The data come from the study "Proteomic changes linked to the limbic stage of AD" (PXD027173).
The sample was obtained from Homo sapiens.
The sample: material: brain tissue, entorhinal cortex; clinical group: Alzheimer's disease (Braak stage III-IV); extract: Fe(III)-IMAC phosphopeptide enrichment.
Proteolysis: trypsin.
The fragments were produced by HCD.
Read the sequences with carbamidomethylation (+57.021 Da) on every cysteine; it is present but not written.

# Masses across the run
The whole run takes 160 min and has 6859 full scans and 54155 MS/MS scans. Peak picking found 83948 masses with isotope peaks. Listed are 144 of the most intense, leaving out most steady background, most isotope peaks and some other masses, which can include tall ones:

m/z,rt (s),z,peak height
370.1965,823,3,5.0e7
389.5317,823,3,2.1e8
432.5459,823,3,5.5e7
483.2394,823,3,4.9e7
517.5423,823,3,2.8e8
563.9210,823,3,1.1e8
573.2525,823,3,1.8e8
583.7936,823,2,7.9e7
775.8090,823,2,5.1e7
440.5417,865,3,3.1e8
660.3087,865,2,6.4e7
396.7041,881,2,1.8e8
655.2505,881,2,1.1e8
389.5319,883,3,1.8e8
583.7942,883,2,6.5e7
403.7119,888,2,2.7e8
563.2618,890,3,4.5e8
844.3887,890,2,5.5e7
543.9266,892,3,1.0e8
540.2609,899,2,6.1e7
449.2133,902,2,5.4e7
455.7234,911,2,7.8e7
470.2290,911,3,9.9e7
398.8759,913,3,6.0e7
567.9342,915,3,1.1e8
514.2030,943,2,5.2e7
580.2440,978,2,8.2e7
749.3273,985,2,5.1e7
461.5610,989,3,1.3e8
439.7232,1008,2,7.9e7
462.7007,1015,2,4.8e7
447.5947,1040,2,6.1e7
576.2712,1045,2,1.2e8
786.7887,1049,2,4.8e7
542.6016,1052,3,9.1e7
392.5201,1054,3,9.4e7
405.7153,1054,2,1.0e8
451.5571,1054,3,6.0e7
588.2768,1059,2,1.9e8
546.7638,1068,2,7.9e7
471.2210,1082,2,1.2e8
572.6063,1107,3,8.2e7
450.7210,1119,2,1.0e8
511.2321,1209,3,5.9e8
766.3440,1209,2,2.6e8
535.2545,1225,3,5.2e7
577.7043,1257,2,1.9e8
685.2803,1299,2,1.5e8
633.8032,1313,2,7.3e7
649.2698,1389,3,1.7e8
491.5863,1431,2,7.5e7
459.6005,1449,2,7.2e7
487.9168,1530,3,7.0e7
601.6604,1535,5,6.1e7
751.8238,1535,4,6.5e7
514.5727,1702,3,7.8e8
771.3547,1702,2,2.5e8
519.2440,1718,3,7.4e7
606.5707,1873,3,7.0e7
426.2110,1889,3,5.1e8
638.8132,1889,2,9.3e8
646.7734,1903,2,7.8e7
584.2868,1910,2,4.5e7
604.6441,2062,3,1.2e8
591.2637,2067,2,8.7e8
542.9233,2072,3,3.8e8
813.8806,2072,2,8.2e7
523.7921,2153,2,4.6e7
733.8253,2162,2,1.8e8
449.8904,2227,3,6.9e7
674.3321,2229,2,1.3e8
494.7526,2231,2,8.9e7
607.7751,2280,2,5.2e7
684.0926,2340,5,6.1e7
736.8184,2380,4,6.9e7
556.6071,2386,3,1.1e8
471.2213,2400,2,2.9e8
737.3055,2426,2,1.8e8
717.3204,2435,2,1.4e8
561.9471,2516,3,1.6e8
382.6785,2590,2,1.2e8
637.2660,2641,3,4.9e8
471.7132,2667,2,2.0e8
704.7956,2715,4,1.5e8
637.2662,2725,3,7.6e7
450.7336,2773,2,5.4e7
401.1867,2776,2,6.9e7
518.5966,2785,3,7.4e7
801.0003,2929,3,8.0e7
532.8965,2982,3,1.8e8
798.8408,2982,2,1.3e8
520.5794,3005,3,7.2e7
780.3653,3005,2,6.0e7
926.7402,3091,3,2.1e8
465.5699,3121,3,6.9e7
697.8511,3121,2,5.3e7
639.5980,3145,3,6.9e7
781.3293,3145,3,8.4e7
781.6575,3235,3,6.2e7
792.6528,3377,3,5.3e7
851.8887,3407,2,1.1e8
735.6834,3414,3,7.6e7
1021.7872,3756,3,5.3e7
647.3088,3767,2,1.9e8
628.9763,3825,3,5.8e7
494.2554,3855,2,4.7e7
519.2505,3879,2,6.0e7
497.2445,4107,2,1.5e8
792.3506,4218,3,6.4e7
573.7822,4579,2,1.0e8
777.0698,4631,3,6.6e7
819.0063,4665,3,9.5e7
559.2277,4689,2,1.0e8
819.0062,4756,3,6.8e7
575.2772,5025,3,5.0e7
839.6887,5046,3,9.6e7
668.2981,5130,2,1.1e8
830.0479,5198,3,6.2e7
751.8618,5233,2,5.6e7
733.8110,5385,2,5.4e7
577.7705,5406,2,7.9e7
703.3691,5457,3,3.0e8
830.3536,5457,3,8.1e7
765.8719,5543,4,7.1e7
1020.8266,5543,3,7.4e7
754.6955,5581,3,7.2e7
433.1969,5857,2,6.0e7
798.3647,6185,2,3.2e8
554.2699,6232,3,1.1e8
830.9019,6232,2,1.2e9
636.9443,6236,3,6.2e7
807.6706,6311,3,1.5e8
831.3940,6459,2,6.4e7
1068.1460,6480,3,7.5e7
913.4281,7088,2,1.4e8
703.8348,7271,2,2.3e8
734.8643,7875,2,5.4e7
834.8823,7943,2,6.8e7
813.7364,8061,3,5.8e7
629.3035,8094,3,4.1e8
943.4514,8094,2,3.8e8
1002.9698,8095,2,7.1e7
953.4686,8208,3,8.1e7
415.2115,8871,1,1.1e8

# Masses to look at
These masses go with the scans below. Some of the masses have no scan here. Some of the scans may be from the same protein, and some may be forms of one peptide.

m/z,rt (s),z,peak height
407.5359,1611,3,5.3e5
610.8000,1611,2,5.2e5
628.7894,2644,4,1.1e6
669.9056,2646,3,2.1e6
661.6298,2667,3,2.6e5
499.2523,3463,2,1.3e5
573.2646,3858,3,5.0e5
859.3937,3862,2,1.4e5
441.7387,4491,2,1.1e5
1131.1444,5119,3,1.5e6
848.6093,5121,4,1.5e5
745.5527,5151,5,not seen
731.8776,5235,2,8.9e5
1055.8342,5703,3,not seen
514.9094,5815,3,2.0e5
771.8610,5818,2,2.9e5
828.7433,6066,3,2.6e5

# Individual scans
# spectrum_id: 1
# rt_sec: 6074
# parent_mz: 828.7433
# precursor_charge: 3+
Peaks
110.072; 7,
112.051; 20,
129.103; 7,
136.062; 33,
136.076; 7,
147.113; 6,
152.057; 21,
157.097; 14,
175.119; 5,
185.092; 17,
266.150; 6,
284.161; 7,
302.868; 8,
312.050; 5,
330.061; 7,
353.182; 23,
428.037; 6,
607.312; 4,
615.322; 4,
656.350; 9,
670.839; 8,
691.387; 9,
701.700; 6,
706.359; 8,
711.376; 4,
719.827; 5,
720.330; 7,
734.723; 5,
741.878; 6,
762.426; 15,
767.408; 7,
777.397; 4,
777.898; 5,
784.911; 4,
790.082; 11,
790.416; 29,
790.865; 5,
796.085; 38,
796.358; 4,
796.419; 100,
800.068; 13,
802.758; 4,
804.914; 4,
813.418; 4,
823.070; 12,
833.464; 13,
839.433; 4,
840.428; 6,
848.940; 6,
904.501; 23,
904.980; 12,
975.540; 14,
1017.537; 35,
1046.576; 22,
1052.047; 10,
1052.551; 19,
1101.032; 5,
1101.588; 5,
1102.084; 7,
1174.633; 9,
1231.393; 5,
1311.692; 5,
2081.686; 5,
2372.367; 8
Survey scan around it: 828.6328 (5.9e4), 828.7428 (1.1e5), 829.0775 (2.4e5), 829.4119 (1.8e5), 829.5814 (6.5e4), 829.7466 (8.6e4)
Peptide: SPVS(ph)PQLQQQHQAAAAAFLQQR
Probability: 99%
Protein: Cytoplasmic polyadenylation element-binding protein 2 (CPEB2, Q7Z5Q1)
Ions assigned: y1 at 175.12 | y5 at 691.39 | y6 at 762.43 | y7 at 833.46 | y8 at 904.50 | y9 at 975.54 | y10 at 1046.58 | y11 at 1174.63 | y12 at 1311.69 | y12 2+ at 656.35 | y16 2+ at 904.98 | y18 2+ at 1017.54 | y19 2+ at 1101.03 | b2 at 185.09 | b3 at 284.16 | b12 2+ at 719.83 | b14 2+ at 790.87 | y19-H3PO4 2+ at 1052.05 | y20-H3PO4 2+ at 1101.59 | b3-H2O at 266.15 | b4-H3PO4 at 353.18 | b12-H3PO4 2+ at 670.84 | b13-H3PO4 2+ at 706.36 | b14-H3PO4 2+ at 741.88 | b15-H3PO4 2+ at 777.40 | a2 at 157.10 | precursor-H3PO4 3+ at 796.09 | precursor-NH3 3+ at 823.07 | Imm-H at 110.07 | b12 2+ iso1 at 720.33 | b15-H3PO4 2+ iso1 at 777.90 | precursor-H3PO4 3+ iso1 at 796.42 | y19-H3PO4 2+ iso1 at 1052.55 | y20-H3PO4 2+ iso1 at 1102.08

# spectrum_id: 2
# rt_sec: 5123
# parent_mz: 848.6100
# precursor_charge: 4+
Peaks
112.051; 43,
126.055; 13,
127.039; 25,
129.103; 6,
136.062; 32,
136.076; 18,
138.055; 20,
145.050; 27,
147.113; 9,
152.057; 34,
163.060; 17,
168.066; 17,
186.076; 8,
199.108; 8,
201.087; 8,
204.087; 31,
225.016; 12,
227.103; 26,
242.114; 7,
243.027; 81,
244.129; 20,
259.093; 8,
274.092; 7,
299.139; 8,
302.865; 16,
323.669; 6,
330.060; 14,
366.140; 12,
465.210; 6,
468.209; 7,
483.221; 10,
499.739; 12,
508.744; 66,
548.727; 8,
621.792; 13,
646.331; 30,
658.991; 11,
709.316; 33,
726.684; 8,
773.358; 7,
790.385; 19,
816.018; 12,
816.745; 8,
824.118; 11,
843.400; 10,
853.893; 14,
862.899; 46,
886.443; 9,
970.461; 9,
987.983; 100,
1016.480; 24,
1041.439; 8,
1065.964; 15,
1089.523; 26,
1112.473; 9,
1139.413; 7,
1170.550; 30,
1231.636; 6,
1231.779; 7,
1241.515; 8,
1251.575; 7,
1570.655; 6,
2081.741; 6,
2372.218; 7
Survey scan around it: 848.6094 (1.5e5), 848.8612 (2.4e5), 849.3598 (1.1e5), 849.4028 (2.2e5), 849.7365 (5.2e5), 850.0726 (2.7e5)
Peptide: LEEGVAS(ph)DEEAEEAQPGSGPSPEPEGSPPAHPQ
Probability: 90%
Protein: Myosin-14 (MYH14, Q7Z406)
Ions assigned: y2 at 244.13 | y6 at 646.33 | y6 2+ at 323.67 | y8 at 790.39 | y10 at 1016.48 | y10 2+ at 508.74 | y12 2+ at 621.79 | y18 2+ at 862.90 | b10 at 1139.41 | y2-NH3 at 227.10 | y8-NH3 at 773.36 | y10-H2O 2+ at 499.74 | y18-H2O 2+ at 853.89 | b10-H3PO4 at 1041.44 | b11-H3PO4 at 1112.47 | b12-H3PO4 at 1241.52 | precursor-H3PO4 4+ at 824.12 | internal-PGS at 242.11 | internal-PEGSP at 468.21 | internal-PGSGPS at 483.22

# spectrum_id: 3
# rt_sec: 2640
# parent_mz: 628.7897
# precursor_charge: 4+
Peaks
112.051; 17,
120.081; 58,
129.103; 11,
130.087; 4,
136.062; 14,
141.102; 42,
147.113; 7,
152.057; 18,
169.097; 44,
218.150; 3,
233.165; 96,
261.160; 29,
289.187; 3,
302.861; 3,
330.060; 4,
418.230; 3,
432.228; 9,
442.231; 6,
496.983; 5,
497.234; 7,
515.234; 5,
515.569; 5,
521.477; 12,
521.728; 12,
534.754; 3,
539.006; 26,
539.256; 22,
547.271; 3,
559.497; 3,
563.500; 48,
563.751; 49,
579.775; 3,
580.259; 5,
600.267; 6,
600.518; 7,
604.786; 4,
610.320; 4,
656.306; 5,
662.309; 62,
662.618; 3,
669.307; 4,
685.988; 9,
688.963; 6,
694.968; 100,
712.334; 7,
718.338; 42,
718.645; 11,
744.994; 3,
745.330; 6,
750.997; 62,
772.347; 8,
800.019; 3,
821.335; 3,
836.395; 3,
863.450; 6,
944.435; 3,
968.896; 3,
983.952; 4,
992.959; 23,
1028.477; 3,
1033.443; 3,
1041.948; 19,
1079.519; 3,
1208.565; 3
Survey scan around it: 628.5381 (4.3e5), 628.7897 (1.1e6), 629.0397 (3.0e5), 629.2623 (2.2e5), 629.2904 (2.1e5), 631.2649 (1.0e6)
Peptide: LFPAPSEKS(ph)HEETDSTKEEAAK selected as M+1
Probability: 98%
Protein: Secretogranin-3 (SCG3, Q8WXD2)
Ions assigned: y1 at 147.11 | y2 at 218.15 | y3 at 289.19 | y4 at 418.23 | y5 at 547.27 | y8 at 863.45 | y8 2+ at 432.23 | y10 at 1079.52 | y11 at 1208.57 | y11 2+ at 604.79 | y12 2+ at 669.31 | y14 2+ at 821.34 | y17 3+ at 662.62 | y18 2+ at 1041.95 | y18 3+ at 694.97 | y19 3+ at 718.65 | y20 3+ at 751.00 | y20 4+ at 563.50 | y21 3+ at 800.02 | y21 4+ at 600.27 | b2 at 261.16 | y1-H2O at 129.10 | y1-NH3 at 130.09 | y14-H3PO4 2+ at 772.35 | y15-H3PO4 2+ at 836.40 | y17-H3PO4 2+ at 944.44 | y18-H3PO4 2+ at 992.96 | y18-NH3 2+ at 1033.44 | y19-H3PO4 2+ at 1028.48 | a2 at 233.17 | internal-PA-CO at 141.10 | internal-PA at 169.10 | internal-PSEK at 442.23 | internal-PAPSEK at 610.32 | Imm-F at 120.08 | y20 4+ iso1 at 563.75 | y21 4+ iso1 at 600.52

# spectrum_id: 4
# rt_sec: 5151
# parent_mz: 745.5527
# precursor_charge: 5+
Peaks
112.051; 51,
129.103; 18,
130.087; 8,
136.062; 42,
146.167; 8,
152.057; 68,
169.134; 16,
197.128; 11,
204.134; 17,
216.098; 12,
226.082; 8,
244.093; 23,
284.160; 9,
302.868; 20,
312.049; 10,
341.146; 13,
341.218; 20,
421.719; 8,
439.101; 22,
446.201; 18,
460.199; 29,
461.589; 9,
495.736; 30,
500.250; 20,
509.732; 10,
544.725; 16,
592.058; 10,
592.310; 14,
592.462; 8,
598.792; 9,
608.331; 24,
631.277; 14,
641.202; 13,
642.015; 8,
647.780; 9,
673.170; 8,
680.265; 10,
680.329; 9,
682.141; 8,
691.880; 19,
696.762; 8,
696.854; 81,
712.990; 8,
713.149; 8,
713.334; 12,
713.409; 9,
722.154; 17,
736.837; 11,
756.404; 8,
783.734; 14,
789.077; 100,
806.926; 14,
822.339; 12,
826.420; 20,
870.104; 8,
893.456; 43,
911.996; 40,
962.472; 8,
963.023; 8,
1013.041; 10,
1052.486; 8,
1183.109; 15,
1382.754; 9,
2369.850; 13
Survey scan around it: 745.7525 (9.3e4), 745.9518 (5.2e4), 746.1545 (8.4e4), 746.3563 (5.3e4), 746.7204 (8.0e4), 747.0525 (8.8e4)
Peptide: VTNHEDGS(ph)PVNEPNETTPLTEPEKLPLKEEDGK
Probability: 85%
Other possibilities: VT(ph)NHEDGSPVNEPNETTPLTEPEKLPLKEEDGK - 5%
The doubt is over which residue is modified.
Protein: Neural cell adhesion molecule 2 (NCAM2, O15394)
Ions assigned, assuming the first: y2 at 204.13 | y12 at 1382.75 | y12 2+ at 691.88 | y12 3+ at 461.59 | y13 2+ at 756.40 | y14 2+ at 806.93 | y16 2+ at 912.00 | y16 3+ at 608.33 | y17 3+ at 642.02 | y18 2+ at 1013.04 | y21 2+ at 1183.11 | y21 3+ at 789.08 | y23 3+ at 870.10 | b12 2+ at 680.27 | y1-H2O at 129.10 | y1-NH3 at 130.09 | b8-H3PO4 at 822.34 | b9-H3PO4 2+ at 460.20 | b10-H3PO4 2+ at 509.73 | b12-H3PO4 2+ at 631.28 | internal-NEP at 341.15

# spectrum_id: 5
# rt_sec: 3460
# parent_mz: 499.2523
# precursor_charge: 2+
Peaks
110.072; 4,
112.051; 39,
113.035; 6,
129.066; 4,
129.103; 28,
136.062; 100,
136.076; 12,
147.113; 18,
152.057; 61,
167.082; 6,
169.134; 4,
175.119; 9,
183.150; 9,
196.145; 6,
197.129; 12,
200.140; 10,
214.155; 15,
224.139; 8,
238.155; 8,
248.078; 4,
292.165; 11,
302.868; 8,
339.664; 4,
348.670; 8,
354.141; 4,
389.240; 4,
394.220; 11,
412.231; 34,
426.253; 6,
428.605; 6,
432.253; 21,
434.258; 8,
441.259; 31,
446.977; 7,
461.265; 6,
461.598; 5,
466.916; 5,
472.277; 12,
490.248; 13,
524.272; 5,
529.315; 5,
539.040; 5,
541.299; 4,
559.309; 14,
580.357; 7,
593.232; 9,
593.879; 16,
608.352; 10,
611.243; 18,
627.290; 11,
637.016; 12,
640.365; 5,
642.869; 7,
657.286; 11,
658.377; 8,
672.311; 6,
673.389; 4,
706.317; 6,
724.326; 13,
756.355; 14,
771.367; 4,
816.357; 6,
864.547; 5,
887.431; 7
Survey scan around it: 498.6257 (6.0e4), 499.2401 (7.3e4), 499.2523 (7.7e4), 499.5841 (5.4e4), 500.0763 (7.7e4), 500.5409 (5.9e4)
Peptide: QLVST(ph)LEK
Probability: 65%
Other possibilities: QLVS(ph)TLEK - 25%
The doubt is over which residue is modified.
Protein: Myosin-14 (MYH14, Q7Z406)
Ions assigned, assuming the first: y1 at 147.11 | y3 at 389.24 | y5 at 657.29 | y6 at 756.36 | y1-H2O at 129.10 | y4-H3PO4 at 472.28 | y5-H3PO4 at 559.31 | y6-H3PO4 at 658.38 | b2-H2O at 224.14 | a2 at 214.16 | precursor-H2O 2+ at 490.25

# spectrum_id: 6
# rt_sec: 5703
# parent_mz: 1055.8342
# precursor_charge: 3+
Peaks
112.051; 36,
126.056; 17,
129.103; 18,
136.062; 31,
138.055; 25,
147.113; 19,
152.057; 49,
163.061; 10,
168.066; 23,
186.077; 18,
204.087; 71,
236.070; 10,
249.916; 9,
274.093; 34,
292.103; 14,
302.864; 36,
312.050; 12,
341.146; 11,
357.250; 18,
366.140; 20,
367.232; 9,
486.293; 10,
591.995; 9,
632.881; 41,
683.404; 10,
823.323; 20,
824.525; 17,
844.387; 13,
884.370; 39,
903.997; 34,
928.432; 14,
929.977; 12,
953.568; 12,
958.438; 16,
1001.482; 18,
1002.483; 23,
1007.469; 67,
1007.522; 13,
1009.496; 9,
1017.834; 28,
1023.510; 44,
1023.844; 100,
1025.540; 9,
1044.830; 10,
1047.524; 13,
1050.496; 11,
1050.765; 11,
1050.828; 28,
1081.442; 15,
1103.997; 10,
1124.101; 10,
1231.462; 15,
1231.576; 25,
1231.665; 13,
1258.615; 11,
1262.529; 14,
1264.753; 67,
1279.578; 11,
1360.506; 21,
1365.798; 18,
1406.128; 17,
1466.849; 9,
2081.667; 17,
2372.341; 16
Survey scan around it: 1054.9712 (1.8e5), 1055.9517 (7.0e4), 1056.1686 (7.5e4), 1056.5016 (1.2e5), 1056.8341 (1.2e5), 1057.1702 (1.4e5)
Against scan 4, this peptide measures about 558.25 Da lighter. Moved by the same mass, divided by the ion's charge: scan 4's y12 to 824.53 (y7 here), y16 2+ to 632.88 (y11 2+ here), y21 2+ to 904.00 (y16 2+ here).
Peptide: VTNHEDGS(ph)PVNEPNETTPLTEPEKLPLK
Probability: 75%
Other possibilities: VT(ph)NHEDGSPVNEPNETTPLTEPEKLPLK - 10%
The doubt is over which residue is modified.
Protein: Neural cell adhesion molecule 2 (NCAM2, O15394)
Ions assigned, assuming the first: y1 at 147.11 | y3 at 357.25 | y7 at 824.53 | y8 at 953.57 | y11 at 1264.75 | y11 2+ at 632.88 | y12 at 1365.80 | y12 2+ at 683.40 | y13 at 1466.85 | y16 2+ at 904.00 | y18 2+ at 1025.54 | y1-H2O at 129.10 | b19-H3PO4 2+ at 1007.47 | internal-NEP at 341.15

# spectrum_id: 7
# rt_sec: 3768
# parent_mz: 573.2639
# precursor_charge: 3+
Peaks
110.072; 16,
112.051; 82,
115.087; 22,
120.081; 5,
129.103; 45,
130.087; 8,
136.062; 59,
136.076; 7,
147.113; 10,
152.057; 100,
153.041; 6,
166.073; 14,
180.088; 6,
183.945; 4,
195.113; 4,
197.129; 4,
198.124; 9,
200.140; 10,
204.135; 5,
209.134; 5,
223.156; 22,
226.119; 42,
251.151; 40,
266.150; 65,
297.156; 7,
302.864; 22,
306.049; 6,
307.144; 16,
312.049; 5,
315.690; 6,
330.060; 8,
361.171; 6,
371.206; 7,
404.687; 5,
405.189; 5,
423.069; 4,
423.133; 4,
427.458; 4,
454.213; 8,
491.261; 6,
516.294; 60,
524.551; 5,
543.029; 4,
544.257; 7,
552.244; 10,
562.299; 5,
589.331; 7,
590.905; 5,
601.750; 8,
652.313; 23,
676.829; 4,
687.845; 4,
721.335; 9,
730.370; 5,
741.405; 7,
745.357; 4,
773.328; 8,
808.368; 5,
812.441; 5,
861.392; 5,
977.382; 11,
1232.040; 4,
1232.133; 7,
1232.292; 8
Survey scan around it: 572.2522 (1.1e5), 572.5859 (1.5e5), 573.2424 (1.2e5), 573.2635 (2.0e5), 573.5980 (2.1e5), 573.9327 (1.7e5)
Peptide: HIPPAPQASS(ph)PTFCK
Probability: 95%
Protein: Voltage-gated potassium channel KCNC2 (KCNC2, Q96PR1)
Ions assigned: y1 at 147.11 | y2 at 307.14 | y3 at 454.21 | y5 at 652.31 | y8 at 977.38 | y10 2+ at 601.75 | b2 at 251.15 | b5 at 516.29 | b7 at 741.41 | b7 2+ at 371.21 | b8 at 812.44 | y1-H2O at 129.10 | y1-NH3 at 130.09 | y6-H3PO4 at 721.34 | y6-H3PO4 2+ at 361.17 | y7-H3PO4 at 808.37 | y7-H3PO4 2+ at 404.69 | a2 at 223.16 | internal-PPA at 266.15 | internal-APQ at 297.16 | internal-PPAPQ at 491.26 | internal-PPAPQA at 562.30 | Imm-H at 110.07 | Imm-F at 120.08

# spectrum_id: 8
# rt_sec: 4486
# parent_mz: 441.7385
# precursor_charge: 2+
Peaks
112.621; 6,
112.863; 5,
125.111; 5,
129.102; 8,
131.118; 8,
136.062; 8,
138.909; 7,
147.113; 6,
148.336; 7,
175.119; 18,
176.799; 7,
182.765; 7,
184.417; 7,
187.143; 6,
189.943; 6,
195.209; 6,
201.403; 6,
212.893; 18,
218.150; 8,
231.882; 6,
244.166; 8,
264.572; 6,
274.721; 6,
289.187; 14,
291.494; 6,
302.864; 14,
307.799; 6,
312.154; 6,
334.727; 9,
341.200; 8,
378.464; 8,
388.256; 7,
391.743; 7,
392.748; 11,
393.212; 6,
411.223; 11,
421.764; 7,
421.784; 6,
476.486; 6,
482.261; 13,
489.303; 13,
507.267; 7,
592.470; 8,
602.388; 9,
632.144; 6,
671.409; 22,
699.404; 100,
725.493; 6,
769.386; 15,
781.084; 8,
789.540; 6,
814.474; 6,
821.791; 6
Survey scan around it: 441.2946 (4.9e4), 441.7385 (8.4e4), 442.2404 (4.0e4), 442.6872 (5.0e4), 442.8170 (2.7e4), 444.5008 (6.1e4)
Peptide: IS(ph)LTVAAK
Probability: 99%
Protein: Reticulophagy regulator 1 (RETREG1, Q9H6L5)
Ions assigned: y1 at 147.11 | y2 at 218.15 | y3 at 289.19 | y4 at 388.26 | y5 at 489.30 | y6 at 602.39 | y7 at 769.39 | y1-H2O at 129.10 | y7-H3PO4 at 671.41 | precursor-H3PO4 2+ at 392.75

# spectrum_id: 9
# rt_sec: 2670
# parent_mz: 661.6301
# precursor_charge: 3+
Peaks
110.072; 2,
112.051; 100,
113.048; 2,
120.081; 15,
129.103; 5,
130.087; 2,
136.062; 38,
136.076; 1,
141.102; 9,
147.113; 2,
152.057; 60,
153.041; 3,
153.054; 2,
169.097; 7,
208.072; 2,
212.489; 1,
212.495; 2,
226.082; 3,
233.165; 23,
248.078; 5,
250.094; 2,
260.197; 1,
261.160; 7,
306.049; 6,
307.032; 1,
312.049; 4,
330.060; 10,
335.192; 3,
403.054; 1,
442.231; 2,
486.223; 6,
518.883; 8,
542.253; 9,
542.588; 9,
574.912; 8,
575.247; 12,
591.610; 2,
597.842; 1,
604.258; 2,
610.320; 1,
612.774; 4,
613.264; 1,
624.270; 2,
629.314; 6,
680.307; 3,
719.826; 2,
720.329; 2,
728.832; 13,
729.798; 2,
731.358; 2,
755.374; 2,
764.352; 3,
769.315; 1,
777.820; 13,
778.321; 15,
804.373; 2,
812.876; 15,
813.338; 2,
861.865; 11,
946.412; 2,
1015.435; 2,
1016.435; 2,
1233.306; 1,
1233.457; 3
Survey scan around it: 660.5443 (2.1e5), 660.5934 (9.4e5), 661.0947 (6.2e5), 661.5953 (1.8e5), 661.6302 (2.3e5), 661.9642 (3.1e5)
Peptide: LFPAPSEKS(ph)HEETDSTK
Probability: 65%
Other possibilities: LFPAPS(ph)EKSHEETDSTK - 25%
The doubt is over which residue is modified.
Protein: Secretogranin-3 (SCG3, Q8WXD2)
Ions assigned, assuming the first: y1 at 147.11 | y3 at 335.19 | y6 at 680.31 | y8 at 946.41 | y13 2+ at 777.82 | y14 2+ at 813.34 | y15 2+ at 861.87 | y15 3+ at 574.91 | b2 at 261.16 | y1-H2O at 129.10 | y1-NH3 at 130.09 | y9-H3PO4 at 1015.44 | y13-H3PO4 2+ at 728.83 | y14-H3PO4 2+ at 764.35 | y15-H3PO4 2+ at 812.88 | a2 at 233.17 | internal-PSEK at 442.23 | internal-PAPSEK at 610.32 | Imm-H at 110.07 | Imm-F at 120.08 | y15 3+ iso1 at 575.25 | y13 2+ iso1 at 778.32 | y9-H3PO4 iso1 at 1016.44

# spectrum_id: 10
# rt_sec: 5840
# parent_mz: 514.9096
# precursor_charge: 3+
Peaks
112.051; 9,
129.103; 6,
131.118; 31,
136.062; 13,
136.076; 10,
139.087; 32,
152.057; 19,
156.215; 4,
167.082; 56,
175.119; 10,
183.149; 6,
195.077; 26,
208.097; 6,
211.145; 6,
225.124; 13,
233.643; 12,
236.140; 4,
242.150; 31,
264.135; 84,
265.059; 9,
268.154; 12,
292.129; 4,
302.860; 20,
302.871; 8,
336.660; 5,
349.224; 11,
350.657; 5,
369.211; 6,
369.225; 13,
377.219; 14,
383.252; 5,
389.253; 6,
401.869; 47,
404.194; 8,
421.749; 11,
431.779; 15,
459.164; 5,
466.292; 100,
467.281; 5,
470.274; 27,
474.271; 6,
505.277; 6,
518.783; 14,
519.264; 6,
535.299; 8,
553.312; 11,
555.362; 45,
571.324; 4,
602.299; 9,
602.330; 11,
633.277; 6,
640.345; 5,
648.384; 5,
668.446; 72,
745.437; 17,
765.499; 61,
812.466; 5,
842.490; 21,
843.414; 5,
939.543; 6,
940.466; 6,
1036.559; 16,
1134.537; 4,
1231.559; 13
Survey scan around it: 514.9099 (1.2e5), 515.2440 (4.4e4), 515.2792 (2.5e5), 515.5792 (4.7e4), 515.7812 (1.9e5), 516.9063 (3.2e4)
Peptide: LQPS(ph)PPPLS(ph)PPPR
Probability: 99%
Protein: Voltage-gated potassium channel KCNC2 (KCNC2, Q96PR1)
Ions assigned: y1 at 175.12 | y3 at 369.23 | y4 2+ at 233.64 | y5 at 633.28 | y7 at 843.41 | y8 at 940.47 | y9 2+ at 519.26 | b2 at 242.15 | y5-H3PO4 at 535.30 | y5-H3PO4 2+ at 268.15 | y6-H3PO4 at 648.38 | y7-H3PO4 at 745.44 | y8-H3PO4 at 842.49 | y8-H3PO4 2+ at 421.75 | y9-H3PO4 at 939.54 | y9-H3PO4 2+ at 470.27 | y11-H3PO4 2+ at 602.30 | b2-NH3 at 225.12 | b5-H3PO4 at 505.28 | b6-H3PO4 at 602.33 | b8-H3PO4 at 812.47 | internal-PS(ph)PP at 459.16

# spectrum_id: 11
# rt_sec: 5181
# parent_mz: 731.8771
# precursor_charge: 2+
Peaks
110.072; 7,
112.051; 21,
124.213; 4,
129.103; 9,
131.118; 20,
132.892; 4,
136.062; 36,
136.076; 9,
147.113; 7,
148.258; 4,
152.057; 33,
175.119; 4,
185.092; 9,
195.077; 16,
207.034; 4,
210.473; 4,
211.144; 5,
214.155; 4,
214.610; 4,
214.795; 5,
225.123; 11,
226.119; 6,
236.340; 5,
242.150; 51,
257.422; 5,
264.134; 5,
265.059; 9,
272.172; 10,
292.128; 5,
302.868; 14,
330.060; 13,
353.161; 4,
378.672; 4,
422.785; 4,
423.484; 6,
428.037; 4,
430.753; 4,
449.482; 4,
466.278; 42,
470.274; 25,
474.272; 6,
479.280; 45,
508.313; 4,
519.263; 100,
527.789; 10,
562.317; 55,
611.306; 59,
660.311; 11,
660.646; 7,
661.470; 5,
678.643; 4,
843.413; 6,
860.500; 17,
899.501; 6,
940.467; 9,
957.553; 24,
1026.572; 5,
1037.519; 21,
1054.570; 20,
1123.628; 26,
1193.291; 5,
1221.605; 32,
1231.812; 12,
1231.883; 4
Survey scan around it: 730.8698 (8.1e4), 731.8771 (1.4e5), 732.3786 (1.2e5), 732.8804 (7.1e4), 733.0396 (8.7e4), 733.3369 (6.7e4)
Relative to scan 10, the neutral mass is about 79.97 Da lighter. The peaks in common include scan 10's b2, y1, y7, y8 and y9 2+.
Peptide: LQPSPPPLS(ph)PPPR
Probability: 85%
Other possibilities: LQPS(ph)PPPLSPPPR - 15%
The doubt is over which residue is modified.
Protein: Voltage-gated potassium channel KCNC2 (KCNC2, Q96PR1)
Ions assigned, assuming the first: y1 at 175.12 | y2 at 272.17 | y4 at 466.28 | y7 at 843.41 | y8 at 940.47 | y9 at 1037.52 | y9 2+ at 519.26 | y11 at 1221.61 | y11 2+ at 611.31 | b2 at 242.15 | y9-H3PO4 2+ at 470.27 | y10-H3PO4 at 1026.57 | y11-H3PO4 at 1123.63 | y11-H3PO4 2+ at 562.32 | b2-NH3 at 225.12 | b9-H3PO4 at 899.50 | a2 at 214.16 | internal-PS at 185.09 | internal-PL at 211.14 | internal-QP at 226.12 | internal-S(ph)P at 265.06

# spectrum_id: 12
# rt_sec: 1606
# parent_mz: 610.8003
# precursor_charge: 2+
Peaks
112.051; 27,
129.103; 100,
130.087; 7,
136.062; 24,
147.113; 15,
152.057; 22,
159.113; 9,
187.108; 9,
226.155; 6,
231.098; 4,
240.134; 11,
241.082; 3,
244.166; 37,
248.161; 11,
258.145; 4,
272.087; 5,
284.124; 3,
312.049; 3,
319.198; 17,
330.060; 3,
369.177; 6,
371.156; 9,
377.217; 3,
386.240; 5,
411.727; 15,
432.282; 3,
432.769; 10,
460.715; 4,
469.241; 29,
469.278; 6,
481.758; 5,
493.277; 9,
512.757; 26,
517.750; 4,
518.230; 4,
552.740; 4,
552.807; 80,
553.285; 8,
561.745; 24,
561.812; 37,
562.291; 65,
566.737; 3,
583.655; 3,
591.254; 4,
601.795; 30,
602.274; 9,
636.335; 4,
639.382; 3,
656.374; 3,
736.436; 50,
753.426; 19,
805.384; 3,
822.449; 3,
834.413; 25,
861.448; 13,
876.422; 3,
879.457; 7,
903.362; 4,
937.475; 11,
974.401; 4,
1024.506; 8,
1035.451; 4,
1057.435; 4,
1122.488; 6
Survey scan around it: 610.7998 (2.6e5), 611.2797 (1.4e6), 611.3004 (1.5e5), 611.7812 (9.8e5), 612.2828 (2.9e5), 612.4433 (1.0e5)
Peptide: EEKPAVT(ph)AAPK
Probability: 99%
Protein: Alpha-crystallin B chain (CRYAB, P02511)
Ions assigned: y1 at 147.11 | y2 at 244.17 | y4 at 386.24 | y8 at 834.41 | y9 2+ at 481.76 | y1-H2O at 129.10 | y1-NH3 at 130.09 | y2-H2O at 226.16 | y5-H3PO4 at 469.28 | y7-H3PO4 at 639.38 | y8-H3PO4 at 736.44 | y9-H3PO4 2+ at 432.77 | b2-H2O at 241.08 | b6-H2O at 636.34 | b9-H3PO4 at 879.46 | a2 at 231.10 | precursor-H3PO4 2+ at 561.81 | precursor-H2O 2+ at 601.80 | internal-AAP at 240.13 | internal-PAVT(ph)AA at 591.25

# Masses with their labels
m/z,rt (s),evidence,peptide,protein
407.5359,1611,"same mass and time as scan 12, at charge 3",EEKPAVT(ph)AAPK,CRYAB
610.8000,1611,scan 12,EEKPAVT(ph)AAPK,CRYAB
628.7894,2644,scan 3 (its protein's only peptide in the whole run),LFPAPSEKS(ph)HEETDSTKEEAAK selected as M+1,SCG3 (rests on one peptide)
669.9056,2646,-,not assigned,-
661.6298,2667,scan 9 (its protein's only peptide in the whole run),LFPAPSEKS(ph)HEETDSTK (site uncertain),SCG3 (rests on one peptide)
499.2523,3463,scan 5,QLVST(ph)LEK (site uncertain),MYH14
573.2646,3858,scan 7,HIPPAPQASS(ph)PTFCK,KCNC2
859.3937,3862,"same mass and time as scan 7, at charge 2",HIPPAPQASS(ph)PTFCK,KCNC2
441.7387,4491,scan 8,IS(ph)LTVAAK,RETREG1
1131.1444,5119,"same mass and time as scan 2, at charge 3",LEEGVAS(ph)DEEAEEAQPGSGPSPEPEGSPPAHPQ,MYH14
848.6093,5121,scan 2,LEEGVAS(ph)DEEAEEAQPGSGPSPEPEGSPPAHPQ,MYH14
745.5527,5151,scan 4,VTNHEDGS(ph)PVNEPNETTPLTEPEKLPLKEEDGK (site uncertain),NCAM2
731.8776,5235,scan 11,LQPSPPPLS(ph)PPPR (site uncertain),KCNC2
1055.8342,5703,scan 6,VTNHEDGS(ph)PVNEPNETTPLTEPEKLPLK (site uncertain),NCAM2
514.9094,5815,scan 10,LQPS(ph)PPPLS(ph)PPPR,KCNC2
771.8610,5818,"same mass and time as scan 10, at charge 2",LQPS(ph)PPPLS(ph)PPPR,KCNC2
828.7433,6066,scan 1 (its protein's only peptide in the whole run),SPVS(ph)PQLQQQHQAAAAAFLQQR,CPEB2 (rests on one peptide)

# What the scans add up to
- Scans 2 and 5: 2 peptides of Myosin-14 (MYH14, Q7Z406). These scans cover residues 1458-1465 and 1963-1995 of its 1995 residues.
- Scans 3 and 9: 2 peptides of Secretogranin-3 (SCG3, Q8WXD2). These scans cover residues 354-375 of its 468 residues.
- Scans 4 and 6: 2 peptides of Neural cell adhesion molecule 2 (NCAM2, O15394). These scans cover residues 779-811 of its 837 residues.
- Scans 7, 10 and 11: 2 peptides of Voltage-gated potassium channel KCNC2 (KCNC2, Q96PR1). These scans cover residues 54-66 and 496-510 of its 638 residues.